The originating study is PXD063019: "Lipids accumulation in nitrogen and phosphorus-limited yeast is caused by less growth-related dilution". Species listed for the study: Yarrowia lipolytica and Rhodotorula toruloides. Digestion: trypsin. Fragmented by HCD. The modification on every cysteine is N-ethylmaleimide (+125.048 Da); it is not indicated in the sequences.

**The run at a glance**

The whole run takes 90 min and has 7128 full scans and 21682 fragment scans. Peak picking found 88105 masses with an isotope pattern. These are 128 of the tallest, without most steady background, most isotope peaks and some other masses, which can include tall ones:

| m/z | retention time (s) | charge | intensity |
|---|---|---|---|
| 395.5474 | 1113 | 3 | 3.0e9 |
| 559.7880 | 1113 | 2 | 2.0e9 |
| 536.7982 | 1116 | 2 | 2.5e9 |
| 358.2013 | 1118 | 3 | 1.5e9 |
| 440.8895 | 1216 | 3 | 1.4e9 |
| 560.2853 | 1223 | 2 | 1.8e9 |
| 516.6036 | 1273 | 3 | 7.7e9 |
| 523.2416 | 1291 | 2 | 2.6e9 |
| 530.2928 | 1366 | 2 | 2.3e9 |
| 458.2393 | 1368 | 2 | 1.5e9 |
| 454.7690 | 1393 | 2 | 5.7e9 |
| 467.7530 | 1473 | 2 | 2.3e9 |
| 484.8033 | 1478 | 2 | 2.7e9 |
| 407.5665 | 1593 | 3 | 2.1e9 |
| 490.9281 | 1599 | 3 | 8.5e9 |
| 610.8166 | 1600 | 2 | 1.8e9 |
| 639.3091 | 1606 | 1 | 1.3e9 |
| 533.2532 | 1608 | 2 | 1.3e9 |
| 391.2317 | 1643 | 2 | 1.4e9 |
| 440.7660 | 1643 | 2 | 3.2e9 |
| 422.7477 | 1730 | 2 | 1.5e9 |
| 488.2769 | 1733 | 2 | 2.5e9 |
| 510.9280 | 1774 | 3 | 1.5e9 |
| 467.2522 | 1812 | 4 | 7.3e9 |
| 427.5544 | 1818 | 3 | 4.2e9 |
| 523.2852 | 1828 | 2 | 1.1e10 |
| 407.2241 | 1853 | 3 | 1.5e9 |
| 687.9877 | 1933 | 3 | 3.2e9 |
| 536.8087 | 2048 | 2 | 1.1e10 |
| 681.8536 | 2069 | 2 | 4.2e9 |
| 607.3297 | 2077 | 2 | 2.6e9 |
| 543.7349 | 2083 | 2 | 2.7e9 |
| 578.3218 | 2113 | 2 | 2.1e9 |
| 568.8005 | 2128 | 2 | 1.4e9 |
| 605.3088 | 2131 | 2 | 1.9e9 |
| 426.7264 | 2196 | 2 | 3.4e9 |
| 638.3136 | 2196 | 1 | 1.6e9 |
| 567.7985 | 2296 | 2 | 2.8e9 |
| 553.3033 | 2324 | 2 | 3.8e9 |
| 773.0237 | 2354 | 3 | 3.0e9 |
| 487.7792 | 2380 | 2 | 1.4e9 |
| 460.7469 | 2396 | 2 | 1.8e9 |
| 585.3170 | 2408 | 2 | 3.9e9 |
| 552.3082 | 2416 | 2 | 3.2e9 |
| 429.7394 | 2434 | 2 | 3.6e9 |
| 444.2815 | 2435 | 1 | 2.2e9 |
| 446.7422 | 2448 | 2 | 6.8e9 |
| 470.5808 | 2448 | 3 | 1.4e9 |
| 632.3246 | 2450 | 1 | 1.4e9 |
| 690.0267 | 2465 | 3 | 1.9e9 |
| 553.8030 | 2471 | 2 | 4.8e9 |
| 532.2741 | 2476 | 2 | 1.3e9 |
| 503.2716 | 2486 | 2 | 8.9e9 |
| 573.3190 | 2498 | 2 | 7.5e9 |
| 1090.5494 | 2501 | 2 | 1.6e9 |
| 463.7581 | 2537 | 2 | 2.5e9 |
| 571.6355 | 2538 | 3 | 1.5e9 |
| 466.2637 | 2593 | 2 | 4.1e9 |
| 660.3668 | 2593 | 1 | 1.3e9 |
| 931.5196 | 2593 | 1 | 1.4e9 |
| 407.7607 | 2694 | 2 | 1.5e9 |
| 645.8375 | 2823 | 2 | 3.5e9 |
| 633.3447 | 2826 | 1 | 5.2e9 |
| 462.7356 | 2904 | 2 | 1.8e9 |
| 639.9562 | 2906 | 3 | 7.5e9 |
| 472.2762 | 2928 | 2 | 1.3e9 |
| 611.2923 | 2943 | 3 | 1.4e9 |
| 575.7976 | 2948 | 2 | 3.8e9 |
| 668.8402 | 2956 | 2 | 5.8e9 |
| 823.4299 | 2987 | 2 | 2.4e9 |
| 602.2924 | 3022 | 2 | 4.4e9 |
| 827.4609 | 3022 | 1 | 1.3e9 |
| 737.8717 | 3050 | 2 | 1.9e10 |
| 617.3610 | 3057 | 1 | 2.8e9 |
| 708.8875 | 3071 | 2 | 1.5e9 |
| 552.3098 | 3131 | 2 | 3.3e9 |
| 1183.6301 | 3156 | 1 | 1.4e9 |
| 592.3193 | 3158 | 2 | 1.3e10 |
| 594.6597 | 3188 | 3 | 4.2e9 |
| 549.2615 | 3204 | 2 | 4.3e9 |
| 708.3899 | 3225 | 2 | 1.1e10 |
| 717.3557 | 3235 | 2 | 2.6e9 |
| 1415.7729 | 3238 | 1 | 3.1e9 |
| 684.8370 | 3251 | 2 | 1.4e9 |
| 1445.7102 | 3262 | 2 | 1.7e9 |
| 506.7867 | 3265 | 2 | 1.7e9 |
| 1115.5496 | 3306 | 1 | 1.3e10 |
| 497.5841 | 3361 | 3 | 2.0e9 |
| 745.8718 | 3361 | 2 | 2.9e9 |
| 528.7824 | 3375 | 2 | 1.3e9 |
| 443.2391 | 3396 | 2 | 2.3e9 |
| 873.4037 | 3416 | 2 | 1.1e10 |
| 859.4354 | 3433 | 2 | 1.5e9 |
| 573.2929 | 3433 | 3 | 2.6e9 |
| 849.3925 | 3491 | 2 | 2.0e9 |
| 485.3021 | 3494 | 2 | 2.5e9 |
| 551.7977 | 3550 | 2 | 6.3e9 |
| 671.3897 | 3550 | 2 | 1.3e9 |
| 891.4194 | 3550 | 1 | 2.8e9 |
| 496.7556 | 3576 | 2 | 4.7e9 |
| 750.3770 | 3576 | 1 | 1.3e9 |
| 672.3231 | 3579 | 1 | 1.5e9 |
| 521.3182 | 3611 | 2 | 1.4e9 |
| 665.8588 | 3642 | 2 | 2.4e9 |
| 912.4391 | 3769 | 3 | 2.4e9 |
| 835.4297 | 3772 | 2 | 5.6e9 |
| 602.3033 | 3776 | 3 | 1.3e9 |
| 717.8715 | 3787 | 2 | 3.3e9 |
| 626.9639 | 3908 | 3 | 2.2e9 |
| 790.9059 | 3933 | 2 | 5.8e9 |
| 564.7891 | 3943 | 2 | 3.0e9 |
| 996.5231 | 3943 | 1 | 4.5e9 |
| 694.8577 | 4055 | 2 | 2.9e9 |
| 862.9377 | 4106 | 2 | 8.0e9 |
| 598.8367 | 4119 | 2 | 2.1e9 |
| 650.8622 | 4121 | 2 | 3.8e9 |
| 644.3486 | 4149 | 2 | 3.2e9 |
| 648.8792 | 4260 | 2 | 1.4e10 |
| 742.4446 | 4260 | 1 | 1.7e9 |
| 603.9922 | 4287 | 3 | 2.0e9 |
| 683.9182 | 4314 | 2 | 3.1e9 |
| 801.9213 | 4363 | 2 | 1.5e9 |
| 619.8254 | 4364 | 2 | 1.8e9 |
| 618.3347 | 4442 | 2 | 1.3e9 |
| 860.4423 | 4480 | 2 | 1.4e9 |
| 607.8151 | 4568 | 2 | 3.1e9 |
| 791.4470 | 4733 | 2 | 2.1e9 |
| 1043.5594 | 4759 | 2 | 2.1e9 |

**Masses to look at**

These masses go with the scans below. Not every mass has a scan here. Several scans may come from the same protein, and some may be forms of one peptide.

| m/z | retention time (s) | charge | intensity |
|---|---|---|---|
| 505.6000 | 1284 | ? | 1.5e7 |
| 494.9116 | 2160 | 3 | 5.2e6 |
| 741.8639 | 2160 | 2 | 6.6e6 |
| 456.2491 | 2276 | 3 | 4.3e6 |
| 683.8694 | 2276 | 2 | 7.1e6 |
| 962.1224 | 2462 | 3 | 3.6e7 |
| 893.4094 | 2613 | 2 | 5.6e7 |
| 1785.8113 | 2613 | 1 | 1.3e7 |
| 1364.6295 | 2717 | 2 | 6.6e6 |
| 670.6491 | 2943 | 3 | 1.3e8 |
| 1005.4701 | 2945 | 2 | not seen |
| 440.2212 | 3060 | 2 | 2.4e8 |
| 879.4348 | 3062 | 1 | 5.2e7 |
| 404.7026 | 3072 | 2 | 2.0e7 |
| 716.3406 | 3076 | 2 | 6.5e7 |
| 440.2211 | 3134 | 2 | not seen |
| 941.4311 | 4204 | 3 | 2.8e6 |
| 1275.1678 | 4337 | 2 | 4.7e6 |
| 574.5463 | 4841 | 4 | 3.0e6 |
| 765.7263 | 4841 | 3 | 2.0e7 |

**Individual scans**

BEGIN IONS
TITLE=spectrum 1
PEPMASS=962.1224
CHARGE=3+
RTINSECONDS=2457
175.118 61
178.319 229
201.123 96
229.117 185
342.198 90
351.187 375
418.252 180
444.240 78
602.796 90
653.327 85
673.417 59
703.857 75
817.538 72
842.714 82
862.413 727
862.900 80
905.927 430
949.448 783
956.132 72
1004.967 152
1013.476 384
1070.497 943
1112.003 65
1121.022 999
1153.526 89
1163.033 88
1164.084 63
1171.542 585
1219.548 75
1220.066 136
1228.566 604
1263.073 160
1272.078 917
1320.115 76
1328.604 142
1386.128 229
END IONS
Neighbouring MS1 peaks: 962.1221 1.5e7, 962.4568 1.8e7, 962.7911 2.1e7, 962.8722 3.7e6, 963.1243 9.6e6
ID: IDISNTTNQSSPGYTTSTESVPADSRR
Match confidence: secure, 99%
Could also be: none
Source protein: Inorganic pyrophosphatase (AAT19DRAFT_15879, A0A2T0A5B7)
Annotation: 175.118 -> y1+; 201.123 -> a2+; 229.117 -> b2+; 342.198 -> b3+; 351.187 -> y6++; 418.252 -> y3+; 444.240 -> y8++; 602.796 -> y11++; 653.327 -> y12++; 862.413 -> y16++; 905.927 -> y17++; 949.448 -> y18++; 1004.967 -> y19-NH3++; 1013.476 -> y19++; 1070.497 -> y20++; 1112.003 -> y21-H2O++; 1121.022 -> y21++; 1163.033 -> y22-NH3++; 1171.542 -> y22++; 1219.548 -> y23-H2O++; 1220.066 -> y23-NH3++; 1228.566 -> y23++; 1263.073 -> y24-H2O++; 1272.078 -> y24++; 1320.115 -> y25-NH3++; 1328.604 -> y25++; 1386.128 -> y26++

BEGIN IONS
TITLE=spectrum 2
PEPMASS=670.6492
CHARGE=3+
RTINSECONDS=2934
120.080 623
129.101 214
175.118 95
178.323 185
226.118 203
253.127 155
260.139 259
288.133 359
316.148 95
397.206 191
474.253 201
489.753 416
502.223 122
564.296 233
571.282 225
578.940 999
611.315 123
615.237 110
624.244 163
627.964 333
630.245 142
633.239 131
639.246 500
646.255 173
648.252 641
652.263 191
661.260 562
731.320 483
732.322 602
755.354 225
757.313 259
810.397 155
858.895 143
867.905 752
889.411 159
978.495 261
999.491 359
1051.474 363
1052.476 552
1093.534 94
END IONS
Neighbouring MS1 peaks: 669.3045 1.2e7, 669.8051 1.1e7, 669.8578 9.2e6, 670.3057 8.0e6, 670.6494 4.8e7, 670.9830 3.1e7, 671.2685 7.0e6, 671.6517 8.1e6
ID: GAFPQTWEDPAAQHPETK
Match confidence: probable, 90%
Could also be: none
Source protein: Inorganic pyrophosphatase (AAT19DRAFT_15879, A0A2T0A5B7)
Annotation: 120.080 -> immonium F; 129.101 -> y1-H2O+; 474.253 -> y4+; 489.753 -> y9++; 578.940 -> y15+++; 611.315 -> y5+; 627.964 -> y16+++; 755.354 -> y13++; 757.313 -> int. PQTWED; 810.397 -> y7+; 858.895 -> y15-H2O++; 867.905 -> y15++; 978.495 -> y9+; 1093.534 -> y10+

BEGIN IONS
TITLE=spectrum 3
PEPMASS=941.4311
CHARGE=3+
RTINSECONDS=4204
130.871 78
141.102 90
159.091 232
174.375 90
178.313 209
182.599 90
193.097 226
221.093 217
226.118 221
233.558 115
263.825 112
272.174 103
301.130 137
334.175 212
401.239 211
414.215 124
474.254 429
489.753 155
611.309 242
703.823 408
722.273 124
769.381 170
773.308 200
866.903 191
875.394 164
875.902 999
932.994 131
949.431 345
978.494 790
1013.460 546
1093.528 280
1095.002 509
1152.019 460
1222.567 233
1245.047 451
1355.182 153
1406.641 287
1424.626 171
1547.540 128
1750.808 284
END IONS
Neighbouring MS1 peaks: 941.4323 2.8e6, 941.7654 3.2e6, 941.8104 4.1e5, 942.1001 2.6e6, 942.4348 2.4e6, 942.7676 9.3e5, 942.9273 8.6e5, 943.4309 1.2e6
Relative to scan 2, the neutral mass is about 812.35 Da heavier. The peaks in common include that scan's y4+, y5+, y9+, y9++ and y10+.
ID: GYIWNYGAFPQTW[+15.9949]EDPAAQHPETK
Match confidence: probable, 90%
Could also be: none
Source protein: Inorganic pyrophosphatase (AAT19DRAFT_15879, A0A2T0A5B7)
Annotation: 159.091 -> immonium W; 193.097 -> a2+; 221.093 -> b2+; 226.118 -> int. PQ; 301.130 -> int. WN; 334.175 -> b3+; 414.215 -> int. IWN; 474.254 -> y4+; 489.753 -> y9++; 611.309 -> y5+; 703.823 -> y12-H2O++; 773.308 -> int. PQTW[+15.9949]ED; 866.903 -> y15-H2O++; 875.902 -> y15++; 949.431 -> y16++; 978.494 -> y9+; 1013.460 -> y18++; 1093.528 -> y10+; 1095.002 -> y19++; 1152.019 -> y20++; 1222.567 -> y11+; 1245.047 -> y21++; 1406.641 -> y12-H2O+; 1424.626 -> y12+; 1750.808 -> y15+

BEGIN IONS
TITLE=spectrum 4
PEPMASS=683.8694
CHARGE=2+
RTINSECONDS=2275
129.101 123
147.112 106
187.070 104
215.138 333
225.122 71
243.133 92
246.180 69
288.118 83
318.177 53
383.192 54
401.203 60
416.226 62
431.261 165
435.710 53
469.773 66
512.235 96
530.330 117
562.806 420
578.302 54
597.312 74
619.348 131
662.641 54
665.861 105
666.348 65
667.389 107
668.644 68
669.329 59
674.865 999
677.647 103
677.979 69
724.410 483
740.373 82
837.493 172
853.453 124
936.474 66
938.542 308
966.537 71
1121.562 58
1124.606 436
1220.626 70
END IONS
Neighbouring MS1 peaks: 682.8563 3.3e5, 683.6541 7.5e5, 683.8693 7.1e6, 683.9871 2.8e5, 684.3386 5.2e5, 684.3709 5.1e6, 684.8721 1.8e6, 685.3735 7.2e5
ID: EIGETIGHVGQVK
Match confidence: secure, 99%
Could also be: none
Source protein: Inorganic pyrophosphatase (AAT19DRAFT_15879, A0A2T0A5B7)
Annotation: 129.101 -> y1-H2O+; 147.112 -> y1+; 187.070 -> int. GE; 215.138 -> a2+; 225.122 -> b2-H2O+; 243.133 -> b2+; 246.180 -> y2+; 288.118 -> int. GET; 401.203 -> int. IGET; 431.261 -> y4+; 469.773 -> y9++; 512.235 -> b5-H2O+; 530.330 -> y5+; 562.806 -> y11++; 619.348 -> y12++; 667.389 -> y6+; 674.865 -> prec-H2O++; 724.410 -> y7+; 837.493 -> y8+; 936.474 -> b9+; 938.542 -> y9+; 1121.562 -> b11+; 1124.606 -> y11+; 1220.626 -> b12+

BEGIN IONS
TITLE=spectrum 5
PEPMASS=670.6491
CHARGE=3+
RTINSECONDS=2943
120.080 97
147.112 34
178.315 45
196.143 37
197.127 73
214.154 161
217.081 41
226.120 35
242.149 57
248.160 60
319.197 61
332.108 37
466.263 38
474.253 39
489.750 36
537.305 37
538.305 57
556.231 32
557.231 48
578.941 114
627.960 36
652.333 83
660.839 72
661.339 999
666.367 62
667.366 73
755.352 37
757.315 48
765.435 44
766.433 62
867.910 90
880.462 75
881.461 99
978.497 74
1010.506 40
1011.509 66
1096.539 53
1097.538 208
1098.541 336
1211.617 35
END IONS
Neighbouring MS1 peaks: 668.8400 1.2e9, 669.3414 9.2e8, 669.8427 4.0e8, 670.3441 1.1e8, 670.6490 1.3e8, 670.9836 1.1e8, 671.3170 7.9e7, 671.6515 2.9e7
The same precursor as scan 2 and at about the same time. The peaks in common include scan 2's y4+, y9+, y9++, y13++, y15++, y15+++ and y16+++.
ID: GAFPQTWEDPAAQHPETK
Match confidence: probable, 90%
Could also be: none
Source protein: Inorganic pyrophosphatase (AAT19DRAFT_15879, A0A2T0A5B7)
Annotation: 120.080 -> immonium F; 147.112 -> y1+; 248.160 -> y2+; 474.253 -> y4+; 489.750 -> y9++; 578.941 -> y15+++; 627.960 -> y16+++; 755.352 -> y13++; 867.910 -> y15++; 881.461 -> y8+; 978.497 -> y9+

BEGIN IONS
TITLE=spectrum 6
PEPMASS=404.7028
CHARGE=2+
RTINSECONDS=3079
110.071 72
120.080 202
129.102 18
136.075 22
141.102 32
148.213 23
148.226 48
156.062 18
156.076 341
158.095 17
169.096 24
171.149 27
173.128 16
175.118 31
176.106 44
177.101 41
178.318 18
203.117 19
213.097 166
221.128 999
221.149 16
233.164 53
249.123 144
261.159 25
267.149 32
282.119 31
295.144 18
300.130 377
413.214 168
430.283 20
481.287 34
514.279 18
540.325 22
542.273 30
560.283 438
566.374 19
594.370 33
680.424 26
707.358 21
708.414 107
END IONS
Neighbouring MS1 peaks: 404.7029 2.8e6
ID: TFFISGH
Match confidence: secure, 99%
Could also be: none
Source protein: Inorganic pyrophosphatase (AAT19DRAFT_15879, A0A2T0A5B7)
Annotation: 110.071 -> immonium H; 120.080 -> immonium F; 156.076 -> y1+; 213.097 -> y2+; 221.128 -> a2+; 233.164 -> int. FI-CO; 249.123 -> b2+; 261.159 -> int. FI; 267.149 -> int. FF-CO; 282.119 -> y3-H2O+; 295.144 -> int. FF; 300.130 -> y3+; 413.214 -> y4+; 542.273 -> y5-H2O+; 560.283 -> y5+; 707.358 -> y6+

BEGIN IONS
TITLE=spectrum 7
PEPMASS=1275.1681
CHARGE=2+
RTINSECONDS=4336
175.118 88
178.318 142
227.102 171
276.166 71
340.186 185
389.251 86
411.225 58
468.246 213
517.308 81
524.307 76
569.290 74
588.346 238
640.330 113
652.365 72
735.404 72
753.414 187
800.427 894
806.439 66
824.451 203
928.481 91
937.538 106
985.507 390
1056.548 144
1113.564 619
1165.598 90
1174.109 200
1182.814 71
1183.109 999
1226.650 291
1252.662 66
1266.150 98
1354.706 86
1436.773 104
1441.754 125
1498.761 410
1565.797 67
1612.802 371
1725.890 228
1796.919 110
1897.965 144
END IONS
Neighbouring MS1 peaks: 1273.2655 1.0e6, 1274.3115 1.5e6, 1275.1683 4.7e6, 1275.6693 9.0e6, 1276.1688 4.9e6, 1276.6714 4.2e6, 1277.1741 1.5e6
ID: AIPELQTALNGSQLGAGQPDAQLTR
Match confidence: secure, 99%
Could also be: none
Source protein: Ubiquitin carboxyl-terminal hydrolase (FGENESH: predicted gene_13.148, A0A0K3CP40)
Annotation: 175.118 -> y1+; 227.102 -> int. PE; 276.166 -> y2+; 340.186 -> int. IPE; 389.251 -> y3+; 411.225 -> b4+; 468.246 -> int. PELQ; 517.308 -> y4+; 524.307 -> b5+; 569.290 -> int. PELQT; 588.346 -> y5+; 640.330 -> int. PELQTA; 652.365 -> b6+; 735.404 -> b7-H2O+; 753.414 -> b7+; 800.427 -> y7+; 806.439 -> b8-H2O+; 824.451 -> b8+; 928.481 -> y8+; 937.538 -> b9+; 985.507 -> y9+; 1056.548 -> y10+; 1113.564 -> y11+; 1174.109 -> y23-H2O++; 1183.109 -> y23++; 1226.650 -> y12+; 1354.706 -> y13+; 1436.773 -> b14+; 1498.761 -> y15+; 1612.802 -> y16+; 1725.890 -> y17+; 1796.919 -> y18+; 1897.965 -> y19+

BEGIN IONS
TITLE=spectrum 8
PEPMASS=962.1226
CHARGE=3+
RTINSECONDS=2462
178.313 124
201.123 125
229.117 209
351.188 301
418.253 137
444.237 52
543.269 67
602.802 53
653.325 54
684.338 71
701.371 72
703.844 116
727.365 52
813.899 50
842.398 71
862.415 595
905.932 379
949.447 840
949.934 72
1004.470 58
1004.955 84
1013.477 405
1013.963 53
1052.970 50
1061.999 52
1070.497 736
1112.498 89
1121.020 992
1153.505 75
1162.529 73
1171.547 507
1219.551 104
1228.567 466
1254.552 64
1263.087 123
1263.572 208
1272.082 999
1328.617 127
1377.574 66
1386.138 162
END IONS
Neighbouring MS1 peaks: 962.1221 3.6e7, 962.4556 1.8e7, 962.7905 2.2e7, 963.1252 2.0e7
Same precursor as scan 1 and at about the same time. Shared peaks include that scan's y19++, y20++, y21++, y22++, y23++, y24++, y25++ and y26++.
ID: IDISNTTNQSSPGYTTSTESVPADSRR
Match confidence: secure, 99%
Could also be: none
Source protein: Inorganic pyrophosphatase (AAT19DRAFT_15879, A0A2T0A5B7)
Annotation: 201.123 -> a2+; 229.117 -> b2+; 351.188 -> y6++; 418.253 -> y3+; 444.237 -> y8++; 602.802 -> y11++; 653.325 -> y12++; 684.338 -> y6-NH3+; 701.371 -> y6+; 703.844 -> y13++; 727.365 -> b7-H2O+; 862.415 -> y16++; 905.932 -> y17++; 949.447 -> y18++; 1004.470 -> y19-H2O++; 1004.955 -> y19-NH3++; 1013.477 -> y19++; 1070.497 -> y20++; 1112.498 -> y21-NH3++; 1121.020 -> y21++; 1162.529 -> y22-H2O++; 1171.547 -> y22++; 1219.551 -> y23-H2O++; 1228.567 -> y23++; 1263.087 -> y24-H2O++; 1263.572 -> y24-NH3++; 1272.082 -> y24++; 1328.617 -> y25++; 1386.138 -> y26++

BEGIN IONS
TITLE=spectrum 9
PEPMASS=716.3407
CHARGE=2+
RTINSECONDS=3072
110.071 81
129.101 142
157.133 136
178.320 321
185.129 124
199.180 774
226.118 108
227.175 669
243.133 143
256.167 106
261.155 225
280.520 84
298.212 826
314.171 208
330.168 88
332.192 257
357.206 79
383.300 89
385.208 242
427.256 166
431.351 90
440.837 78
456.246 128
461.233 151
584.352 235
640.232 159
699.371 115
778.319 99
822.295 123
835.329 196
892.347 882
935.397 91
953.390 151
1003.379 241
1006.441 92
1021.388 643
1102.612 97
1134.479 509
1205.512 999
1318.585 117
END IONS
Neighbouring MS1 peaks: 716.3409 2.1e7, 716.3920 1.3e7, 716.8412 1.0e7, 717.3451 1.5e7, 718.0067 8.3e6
ID: ILALEGGGEDHSAY
Match confidence: probable, 90%
Could also be: none
Source protein: Ubiquitin carboxyl-terminal hydrolase (FGENESH: predicted gene_13.148, A0A0K3CP40)
Annotation: 110.071 -> immonium H; 157.133 -> int. LA-CO; 185.129 -> int. LA; 199.180 -> a2+; 227.175 -> b2+; 243.133 -> int. LE; 298.212 -> b3+; 314.171 -> int. ALE; 427.256 -> int. LALE; 835.329 -> y8+; 892.347 -> y9+; 1003.379 -> y10-H2O+; 1021.388 -> y10+; 1134.479 -> y11+; 1205.512 -> y12+; 1318.585 -> y13+

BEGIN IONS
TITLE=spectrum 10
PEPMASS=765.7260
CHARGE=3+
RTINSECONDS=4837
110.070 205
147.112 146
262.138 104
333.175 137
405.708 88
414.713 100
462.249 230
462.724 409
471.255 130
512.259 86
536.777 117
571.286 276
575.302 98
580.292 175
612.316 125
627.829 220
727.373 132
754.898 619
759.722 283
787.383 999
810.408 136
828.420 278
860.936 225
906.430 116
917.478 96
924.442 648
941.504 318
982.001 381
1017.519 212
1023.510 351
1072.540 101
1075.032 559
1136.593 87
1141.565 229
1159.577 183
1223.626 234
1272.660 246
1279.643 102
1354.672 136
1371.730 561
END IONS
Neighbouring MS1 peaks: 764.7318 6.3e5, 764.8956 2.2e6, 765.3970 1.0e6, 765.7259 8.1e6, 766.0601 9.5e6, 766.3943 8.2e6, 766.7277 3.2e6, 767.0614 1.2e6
ID: RQEELATLMSLVHPDLEADK
Match confidence: secure, 99%
Could also be: none
Source protein: Ubiquitin carboxyl-terminal hydrolase (FGENESH: predicted gene_13.148, A0A0K3CP40)
Annotation: 110.070 -> immonium H; 147.112 -> y1+; 262.138 -> y2+; 333.175 -> y3+; 405.708 -> b7-H2O++; 414.713 -> b7++; 462.249 -> b8-H2O++; 462.724 -> y8++; 471.255 -> b8++; 512.259 -> y9++; 536.777 -> b9++; 571.286 -> b10-H2O++; 575.302 -> y5+; 580.292 -> b10++; 612.316 -> y11++; 627.829 -> b11-H2O++; 727.373 -> b6+; 754.898 -> b13++; 759.722 -> prec-H2O+++; 787.383 -> y7+; 810.408 -> b7-H2O+; 828.420 -> b7+; 860.936 -> b15++; 906.430 -> y8-H2O+; 917.478 -> b16++; 924.442 -> y8+; 941.504 -> b8+; 982.001 -> b17++; 1017.519 -> b18++; 1023.510 -> y9+; 1072.540 -> b9+; 1075.032 -> b19++; 1136.593 -> y10+; 1141.565 -> b10-H2O+; 1159.577 -> b10+; 1223.626 -> y11+; 1272.660 -> b11+; 1354.672 -> y12+; 1371.730 -> b12+

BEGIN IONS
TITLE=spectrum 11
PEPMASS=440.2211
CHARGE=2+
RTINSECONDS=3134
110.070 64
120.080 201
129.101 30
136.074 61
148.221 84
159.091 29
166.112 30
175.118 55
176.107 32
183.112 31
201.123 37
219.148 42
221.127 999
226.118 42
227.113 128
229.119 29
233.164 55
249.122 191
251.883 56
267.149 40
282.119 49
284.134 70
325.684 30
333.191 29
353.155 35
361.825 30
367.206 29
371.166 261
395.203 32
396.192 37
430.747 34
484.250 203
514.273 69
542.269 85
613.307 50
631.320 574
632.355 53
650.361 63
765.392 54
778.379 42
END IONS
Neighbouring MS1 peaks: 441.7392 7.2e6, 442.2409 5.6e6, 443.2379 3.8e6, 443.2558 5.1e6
Against scan 6, the neutral mass is about 71.04 Da heavier. Shared peaks include that scan's b2+. Moved by the same mass: scan 6's y1+ to 227.113 (y2+ here), y2+ to 284.134 (y3+ here), y3+ to 371.166 (y4+ here), y4+ to 484.250 (y5+ here), y5+ to 631.320 (y6+ here).
ID: TFFISGHA
Match confidence: secure, 99%
Could also be: none
Source protein: Inorganic pyrophosphatase (AAT19DRAFT_15879, A0A2T0A5B7)
Annotation: 110.070 -> immonium H; 120.080 -> immonium F; 183.112 -> int. IS-H2O; 201.123 -> int. IS; 221.127 -> a2+; 227.113 -> y2+; 249.122 -> b2+; 282.119 -> int. SGH; 284.134 -> y3+; 353.155 -> y4-H2O+; 371.166 -> y4+; 395.203 -> int. ISGH; 396.192 -> b3+; 484.250 -> y5+; 613.307 -> y6-H2O+; 631.320 -> y6+; 778.379 -> y7+

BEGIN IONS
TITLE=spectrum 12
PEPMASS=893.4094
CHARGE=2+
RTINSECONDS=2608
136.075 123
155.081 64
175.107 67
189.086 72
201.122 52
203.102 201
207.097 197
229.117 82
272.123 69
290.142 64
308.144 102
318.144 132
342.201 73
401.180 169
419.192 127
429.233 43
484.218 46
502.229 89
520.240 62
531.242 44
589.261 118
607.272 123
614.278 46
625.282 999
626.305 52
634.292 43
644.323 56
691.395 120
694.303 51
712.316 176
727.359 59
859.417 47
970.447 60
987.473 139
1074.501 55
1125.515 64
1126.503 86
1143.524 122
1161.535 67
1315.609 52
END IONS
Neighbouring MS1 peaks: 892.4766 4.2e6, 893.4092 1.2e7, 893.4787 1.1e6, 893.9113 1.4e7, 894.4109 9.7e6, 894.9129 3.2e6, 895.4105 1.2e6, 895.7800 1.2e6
ID: IDISNTTNQSSPGYTTS
Match confidence: secure, 99%
Could also be: none
Source protein: Inorganic pyrophosphatase (AAT19DRAFT_15879, A0A2T0A5B7)
Annotation: 136.075 -> immonium Y; 155.081 -> int. PG; 175.107 -> int. TT-CO; 189.086 -> y2-H2O+; 201.122 -> a2+; 203.102 -> int. TT; 207.097 -> y2+; 229.117 -> b2+; 272.123 -> int. SSP; 308.144 -> y3+; 318.144 -> int. PGY; 342.201 -> b3+; 419.192 -> int. PGYT; 429.233 -> b4+; 520.240 -> int. PGYTT; 607.272 -> y6-H2O+; 625.282 -> y6+; 644.323 -> b6+; 694.303 -> y7-H2O+; 712.316 -> y7+; 727.359 -> b7-H2O+; 859.417 -> b8+; 970.447 -> b9-NH3+; 987.473 -> b9+; 1074.501 -> b10+; 1143.524 -> b11-H2O+; 1161.535 -> b11+; 1315.609 -> b13+

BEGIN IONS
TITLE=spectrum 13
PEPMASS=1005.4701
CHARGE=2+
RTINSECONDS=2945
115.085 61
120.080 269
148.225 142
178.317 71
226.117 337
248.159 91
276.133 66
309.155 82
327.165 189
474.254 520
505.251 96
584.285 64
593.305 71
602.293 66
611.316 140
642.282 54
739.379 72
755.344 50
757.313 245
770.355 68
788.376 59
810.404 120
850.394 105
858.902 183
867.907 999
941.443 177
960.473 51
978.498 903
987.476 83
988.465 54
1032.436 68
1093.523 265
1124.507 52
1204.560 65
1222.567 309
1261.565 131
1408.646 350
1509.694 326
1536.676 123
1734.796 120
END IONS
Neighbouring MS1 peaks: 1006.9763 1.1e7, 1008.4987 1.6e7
The same neutral mass as scan 2, at another charge and at about the same time. Recurring here: that scan's y4+, y5+, y7+, y9+, y10+, y13++ and y15++.
ID: GAFPQTWEDPAAQHPETK
Match confidence: secure, 99%
Could also be: none
Source protein: Inorganic pyrophosphatase (AAT19DRAFT_15879, A0A2T0A5B7)
Annotation: 120.080 -> immonium F; 226.117 -> int. PQ; 248.159 -> y2+; 276.133 -> b3+; 309.155 -> int. PQT-H2O; 327.165 -> int. PQT; 474.254 -> y4+; 505.251 -> int. PAAQH; 584.285 -> b6-H2O+; 593.305 -> y5-H2O+; 602.293 -> b6+; 611.316 -> y5+; 739.379 -> y6+; 755.344 -> y13++; 757.313 -> int. PQTWED; 770.355 -> b7-H2O+; 788.376 -> b7+; 810.404 -> y7+; 858.902 -> y15-H2O++; 867.907 -> y15++; 941.443 -> y16++; 978.498 -> y9+; 1032.436 -> b9+; 1093.523 -> y10+; 1204.560 -> y11-H2O+; 1222.567 -> y11+; 1408.646 -> y12+; 1509.694 -> y13+; 1536.676 -> b14+; 1734.796 -> y15+

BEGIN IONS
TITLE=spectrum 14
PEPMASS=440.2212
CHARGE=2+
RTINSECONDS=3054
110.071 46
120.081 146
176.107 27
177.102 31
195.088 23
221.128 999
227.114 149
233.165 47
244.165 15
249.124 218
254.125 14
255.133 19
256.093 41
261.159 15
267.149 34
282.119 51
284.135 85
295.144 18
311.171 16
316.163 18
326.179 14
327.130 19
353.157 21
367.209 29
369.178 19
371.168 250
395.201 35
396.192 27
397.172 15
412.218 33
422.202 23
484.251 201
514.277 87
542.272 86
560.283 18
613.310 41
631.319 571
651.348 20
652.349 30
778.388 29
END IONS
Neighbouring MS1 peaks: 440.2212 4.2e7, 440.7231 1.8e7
The same precursor as scan 11. Recurring here: scan 11's b2+, b3+, y2+, y3+, y4+, y5+, y6+ and y7+.
ID: TFFISGHA
Match confidence: secure, 99%
Could also be: none
Source protein: Inorganic pyrophosphatase (AAT19DRAFT_15879, A0A2T0A5B7)
Annotation: 110.071 -> immonium H; 120.081 -> immonium F; 195.088 -> int. GH; 221.128 -> a2+; 227.114 -> y2+; 233.165 -> int. FI-CO; 249.124 -> b2+; 261.159 -> int. FI; 267.149 -> int. FF-CO; 282.119 -> int. SGH; 284.135 -> y3+; 295.144 -> int. FF; 316.163 -> y6++; 353.157 -> y4-H2O+; 371.168 -> y4+; 395.201 -> int. ISGH; 396.192 -> b3+; 484.251 -> y5+; 613.310 -> y6-H2O+; 631.319 -> y6+; 778.388 -> y7+

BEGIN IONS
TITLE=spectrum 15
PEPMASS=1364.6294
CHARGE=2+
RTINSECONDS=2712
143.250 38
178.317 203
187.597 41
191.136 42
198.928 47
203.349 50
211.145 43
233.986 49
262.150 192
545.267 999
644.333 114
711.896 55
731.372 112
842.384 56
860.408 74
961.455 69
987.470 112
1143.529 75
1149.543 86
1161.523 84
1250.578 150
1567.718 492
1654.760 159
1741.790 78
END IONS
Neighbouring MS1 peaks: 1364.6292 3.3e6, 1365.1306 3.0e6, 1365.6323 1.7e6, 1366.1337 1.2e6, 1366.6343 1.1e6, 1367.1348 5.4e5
Relative to scan 12, the neutral mass is about 942.44 Da heavier. Shared peaks include scan 12's b6+, b9+ and b11+. Moved by the same mass: that scan's y2+ to 1149.543 (y11+ here), y3+ to 1250.578 (y12+ here), y6+ to 1567.718 (y15+ here), y7+ to 1654.760 (y16+ here).
ID: IDISNTTNQSSPGYTTSTESVPADSR
Match confidence: probable, 90%
Could also be: none
Source protein: Inorganic pyrophosphatase (AAT19DRAFT_15879, A0A2T0A5B7)
Annotation: 262.150 -> y2+; 545.267 -> y5+; 644.333 -> b6+; 731.372 -> y7+; 842.384 -> b8-NH3+; 860.408 -> y8+; 961.455 -> y9+; 987.470 -> b9+; 1143.529 -> b11-H2O+; 1149.543 -> y11+; 1161.523 -> b11+; 1250.578 -> y12+; 1567.718 -> y15+; 1654.760 -> y16+; 1741.790 -> y17+

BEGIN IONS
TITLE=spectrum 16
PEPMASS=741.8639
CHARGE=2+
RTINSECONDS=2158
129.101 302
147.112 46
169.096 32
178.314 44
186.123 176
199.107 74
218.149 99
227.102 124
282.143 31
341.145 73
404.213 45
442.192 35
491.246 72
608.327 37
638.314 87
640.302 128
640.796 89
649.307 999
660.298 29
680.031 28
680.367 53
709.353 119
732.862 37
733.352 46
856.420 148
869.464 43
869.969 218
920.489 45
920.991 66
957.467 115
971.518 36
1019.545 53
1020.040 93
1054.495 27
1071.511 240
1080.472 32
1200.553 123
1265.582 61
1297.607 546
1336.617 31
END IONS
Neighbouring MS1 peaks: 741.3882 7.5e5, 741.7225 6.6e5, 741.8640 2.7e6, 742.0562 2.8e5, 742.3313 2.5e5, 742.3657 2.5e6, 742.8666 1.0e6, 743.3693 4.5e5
ID: GKPENTFAFSGEAK
Match confidence: secure, 99%
Could also be: none
Source protein: Inorganic pyrophosphatase (AAT19DRAFT_15879, A0A2T0A5B7)
Annotation: 129.101 -> y1-H2O+; 147.112 -> y1+; 169.096 -> b2-NH3+; 186.123 -> b2+; 199.107 -> int. PE-CO; 218.149 -> y2+; 227.102 -> int. PE; 341.145 -> int. PEN; 404.213 -> y4+; 442.192 -> int. PENT; 491.246 -> y5+; 638.314 -> y6+; 640.302 -> y12-H2O++; 640.796 -> y12-NH3++; 649.307 -> y12++; 660.298 -> b13-NH3++; 709.353 -> y7+; 732.862 -> prec-H2O++; 733.352 -> prec-NH3++; 856.420 -> y8+; 957.467 -> y9+; 1071.511 -> y10+; 1200.553 -> y11+; 1265.582 -> b12+; 1297.607 -> y12+; 1336.617 -> b13+

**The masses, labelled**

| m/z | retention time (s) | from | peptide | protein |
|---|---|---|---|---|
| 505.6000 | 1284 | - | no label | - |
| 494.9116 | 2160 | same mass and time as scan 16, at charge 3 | GKPENTFAFSGEAK | Inorganic pyrophosphatase (A0A2T0A5B7) |
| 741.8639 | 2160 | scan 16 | GKPENTFAFSGEAK | Inorganic pyrophosphatase (A0A2T0A5B7) |
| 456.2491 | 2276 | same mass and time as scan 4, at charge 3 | EIGETIGHVGQVK | Inorganic pyrophosphatase (A0A2T0A5B7) |
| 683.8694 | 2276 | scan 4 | EIGETIGHVGQVK | Inorganic pyrophosphatase (A0A2T0A5B7) |
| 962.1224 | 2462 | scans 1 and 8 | IDISNTTNQSSPGYTTSTESVPADSRR | Inorganic pyrophosphatase (A0A2T0A5B7) |
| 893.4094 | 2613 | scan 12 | IDISNTTNQSSPGYTTS | Inorganic pyrophosphatase (A0A2T0A5B7) |
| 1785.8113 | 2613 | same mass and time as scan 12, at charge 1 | IDISNTTNQSSPGYTTS | Inorganic pyrophosphatase (A0A2T0A5B7) |
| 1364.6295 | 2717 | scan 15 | IDISNTTNQSSPGYTTSTESVPADSR | Inorganic pyrophosphatase (A0A2T0A5B7) |
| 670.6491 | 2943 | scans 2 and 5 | GAFPQTWEDPAAQHPETK | Inorganic pyrophosphatase (A0A2T0A5B7) |
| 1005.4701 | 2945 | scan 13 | GAFPQTWEDPAAQHPETK | Inorganic pyrophosphatase (A0A2T0A5B7) |
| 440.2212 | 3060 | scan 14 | TFFISGHA | Inorganic pyrophosphatase (A0A2T0A5B7) |
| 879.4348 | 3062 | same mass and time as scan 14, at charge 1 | TFFISGHA | Inorganic pyrophosphatase (A0A2T0A5B7) |
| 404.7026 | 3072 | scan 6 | TFFISGH | Inorganic pyrophosphatase (A0A2T0A5B7) |
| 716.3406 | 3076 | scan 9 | ILALEGGGEDHSAY | Ubiquitin carboxyl-terminal hydrolase (A0A0K3CP40) |
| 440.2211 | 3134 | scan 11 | TFFISGHA | Inorganic pyrophosphatase (A0A2T0A5B7) |
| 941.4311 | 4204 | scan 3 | GYIWNYGAFPQTW[+15.9949]EDPAAQHPETK | Inorganic pyrophosphatase (A0A2T0A5B7) |
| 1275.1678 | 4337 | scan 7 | AIPELQTALNGSQLGAGQPDAQLTR | Ubiquitin carboxyl-terminal hydrolase (A0A0K3CP40) |
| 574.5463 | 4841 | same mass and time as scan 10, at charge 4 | RQEELATLMSLVHPDLEADK | Ubiquitin carboxyl-terminal hydrolase (A0A0K3CP40) |
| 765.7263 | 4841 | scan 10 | RQEELATLMSLVHPDLEADK | Ubiquitin carboxyl-terminal hydrolase (A0A0K3CP40) |

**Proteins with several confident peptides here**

- Scans 1, 2, 3, 4, 5, 6, 8, 11, 12, 13, 14, 15 and 16: 9 peptides of Inorganic pyrophosphatase (AAT19DRAFT_15879, A0A2T0A5B7). These scans cover residues 89-112, 124-136, 198-211, 240-266 and 278-285 of its 286 residues.
- Scans 7, 9 and 10: 3 peptides of Ubiquitin carboxyl-terminal hydrolase (FGENESH: predicted gene_13.148, A0A0K3CP40). These scans cover residues 126-150, 422-441 and 510-523 of its 533 residues.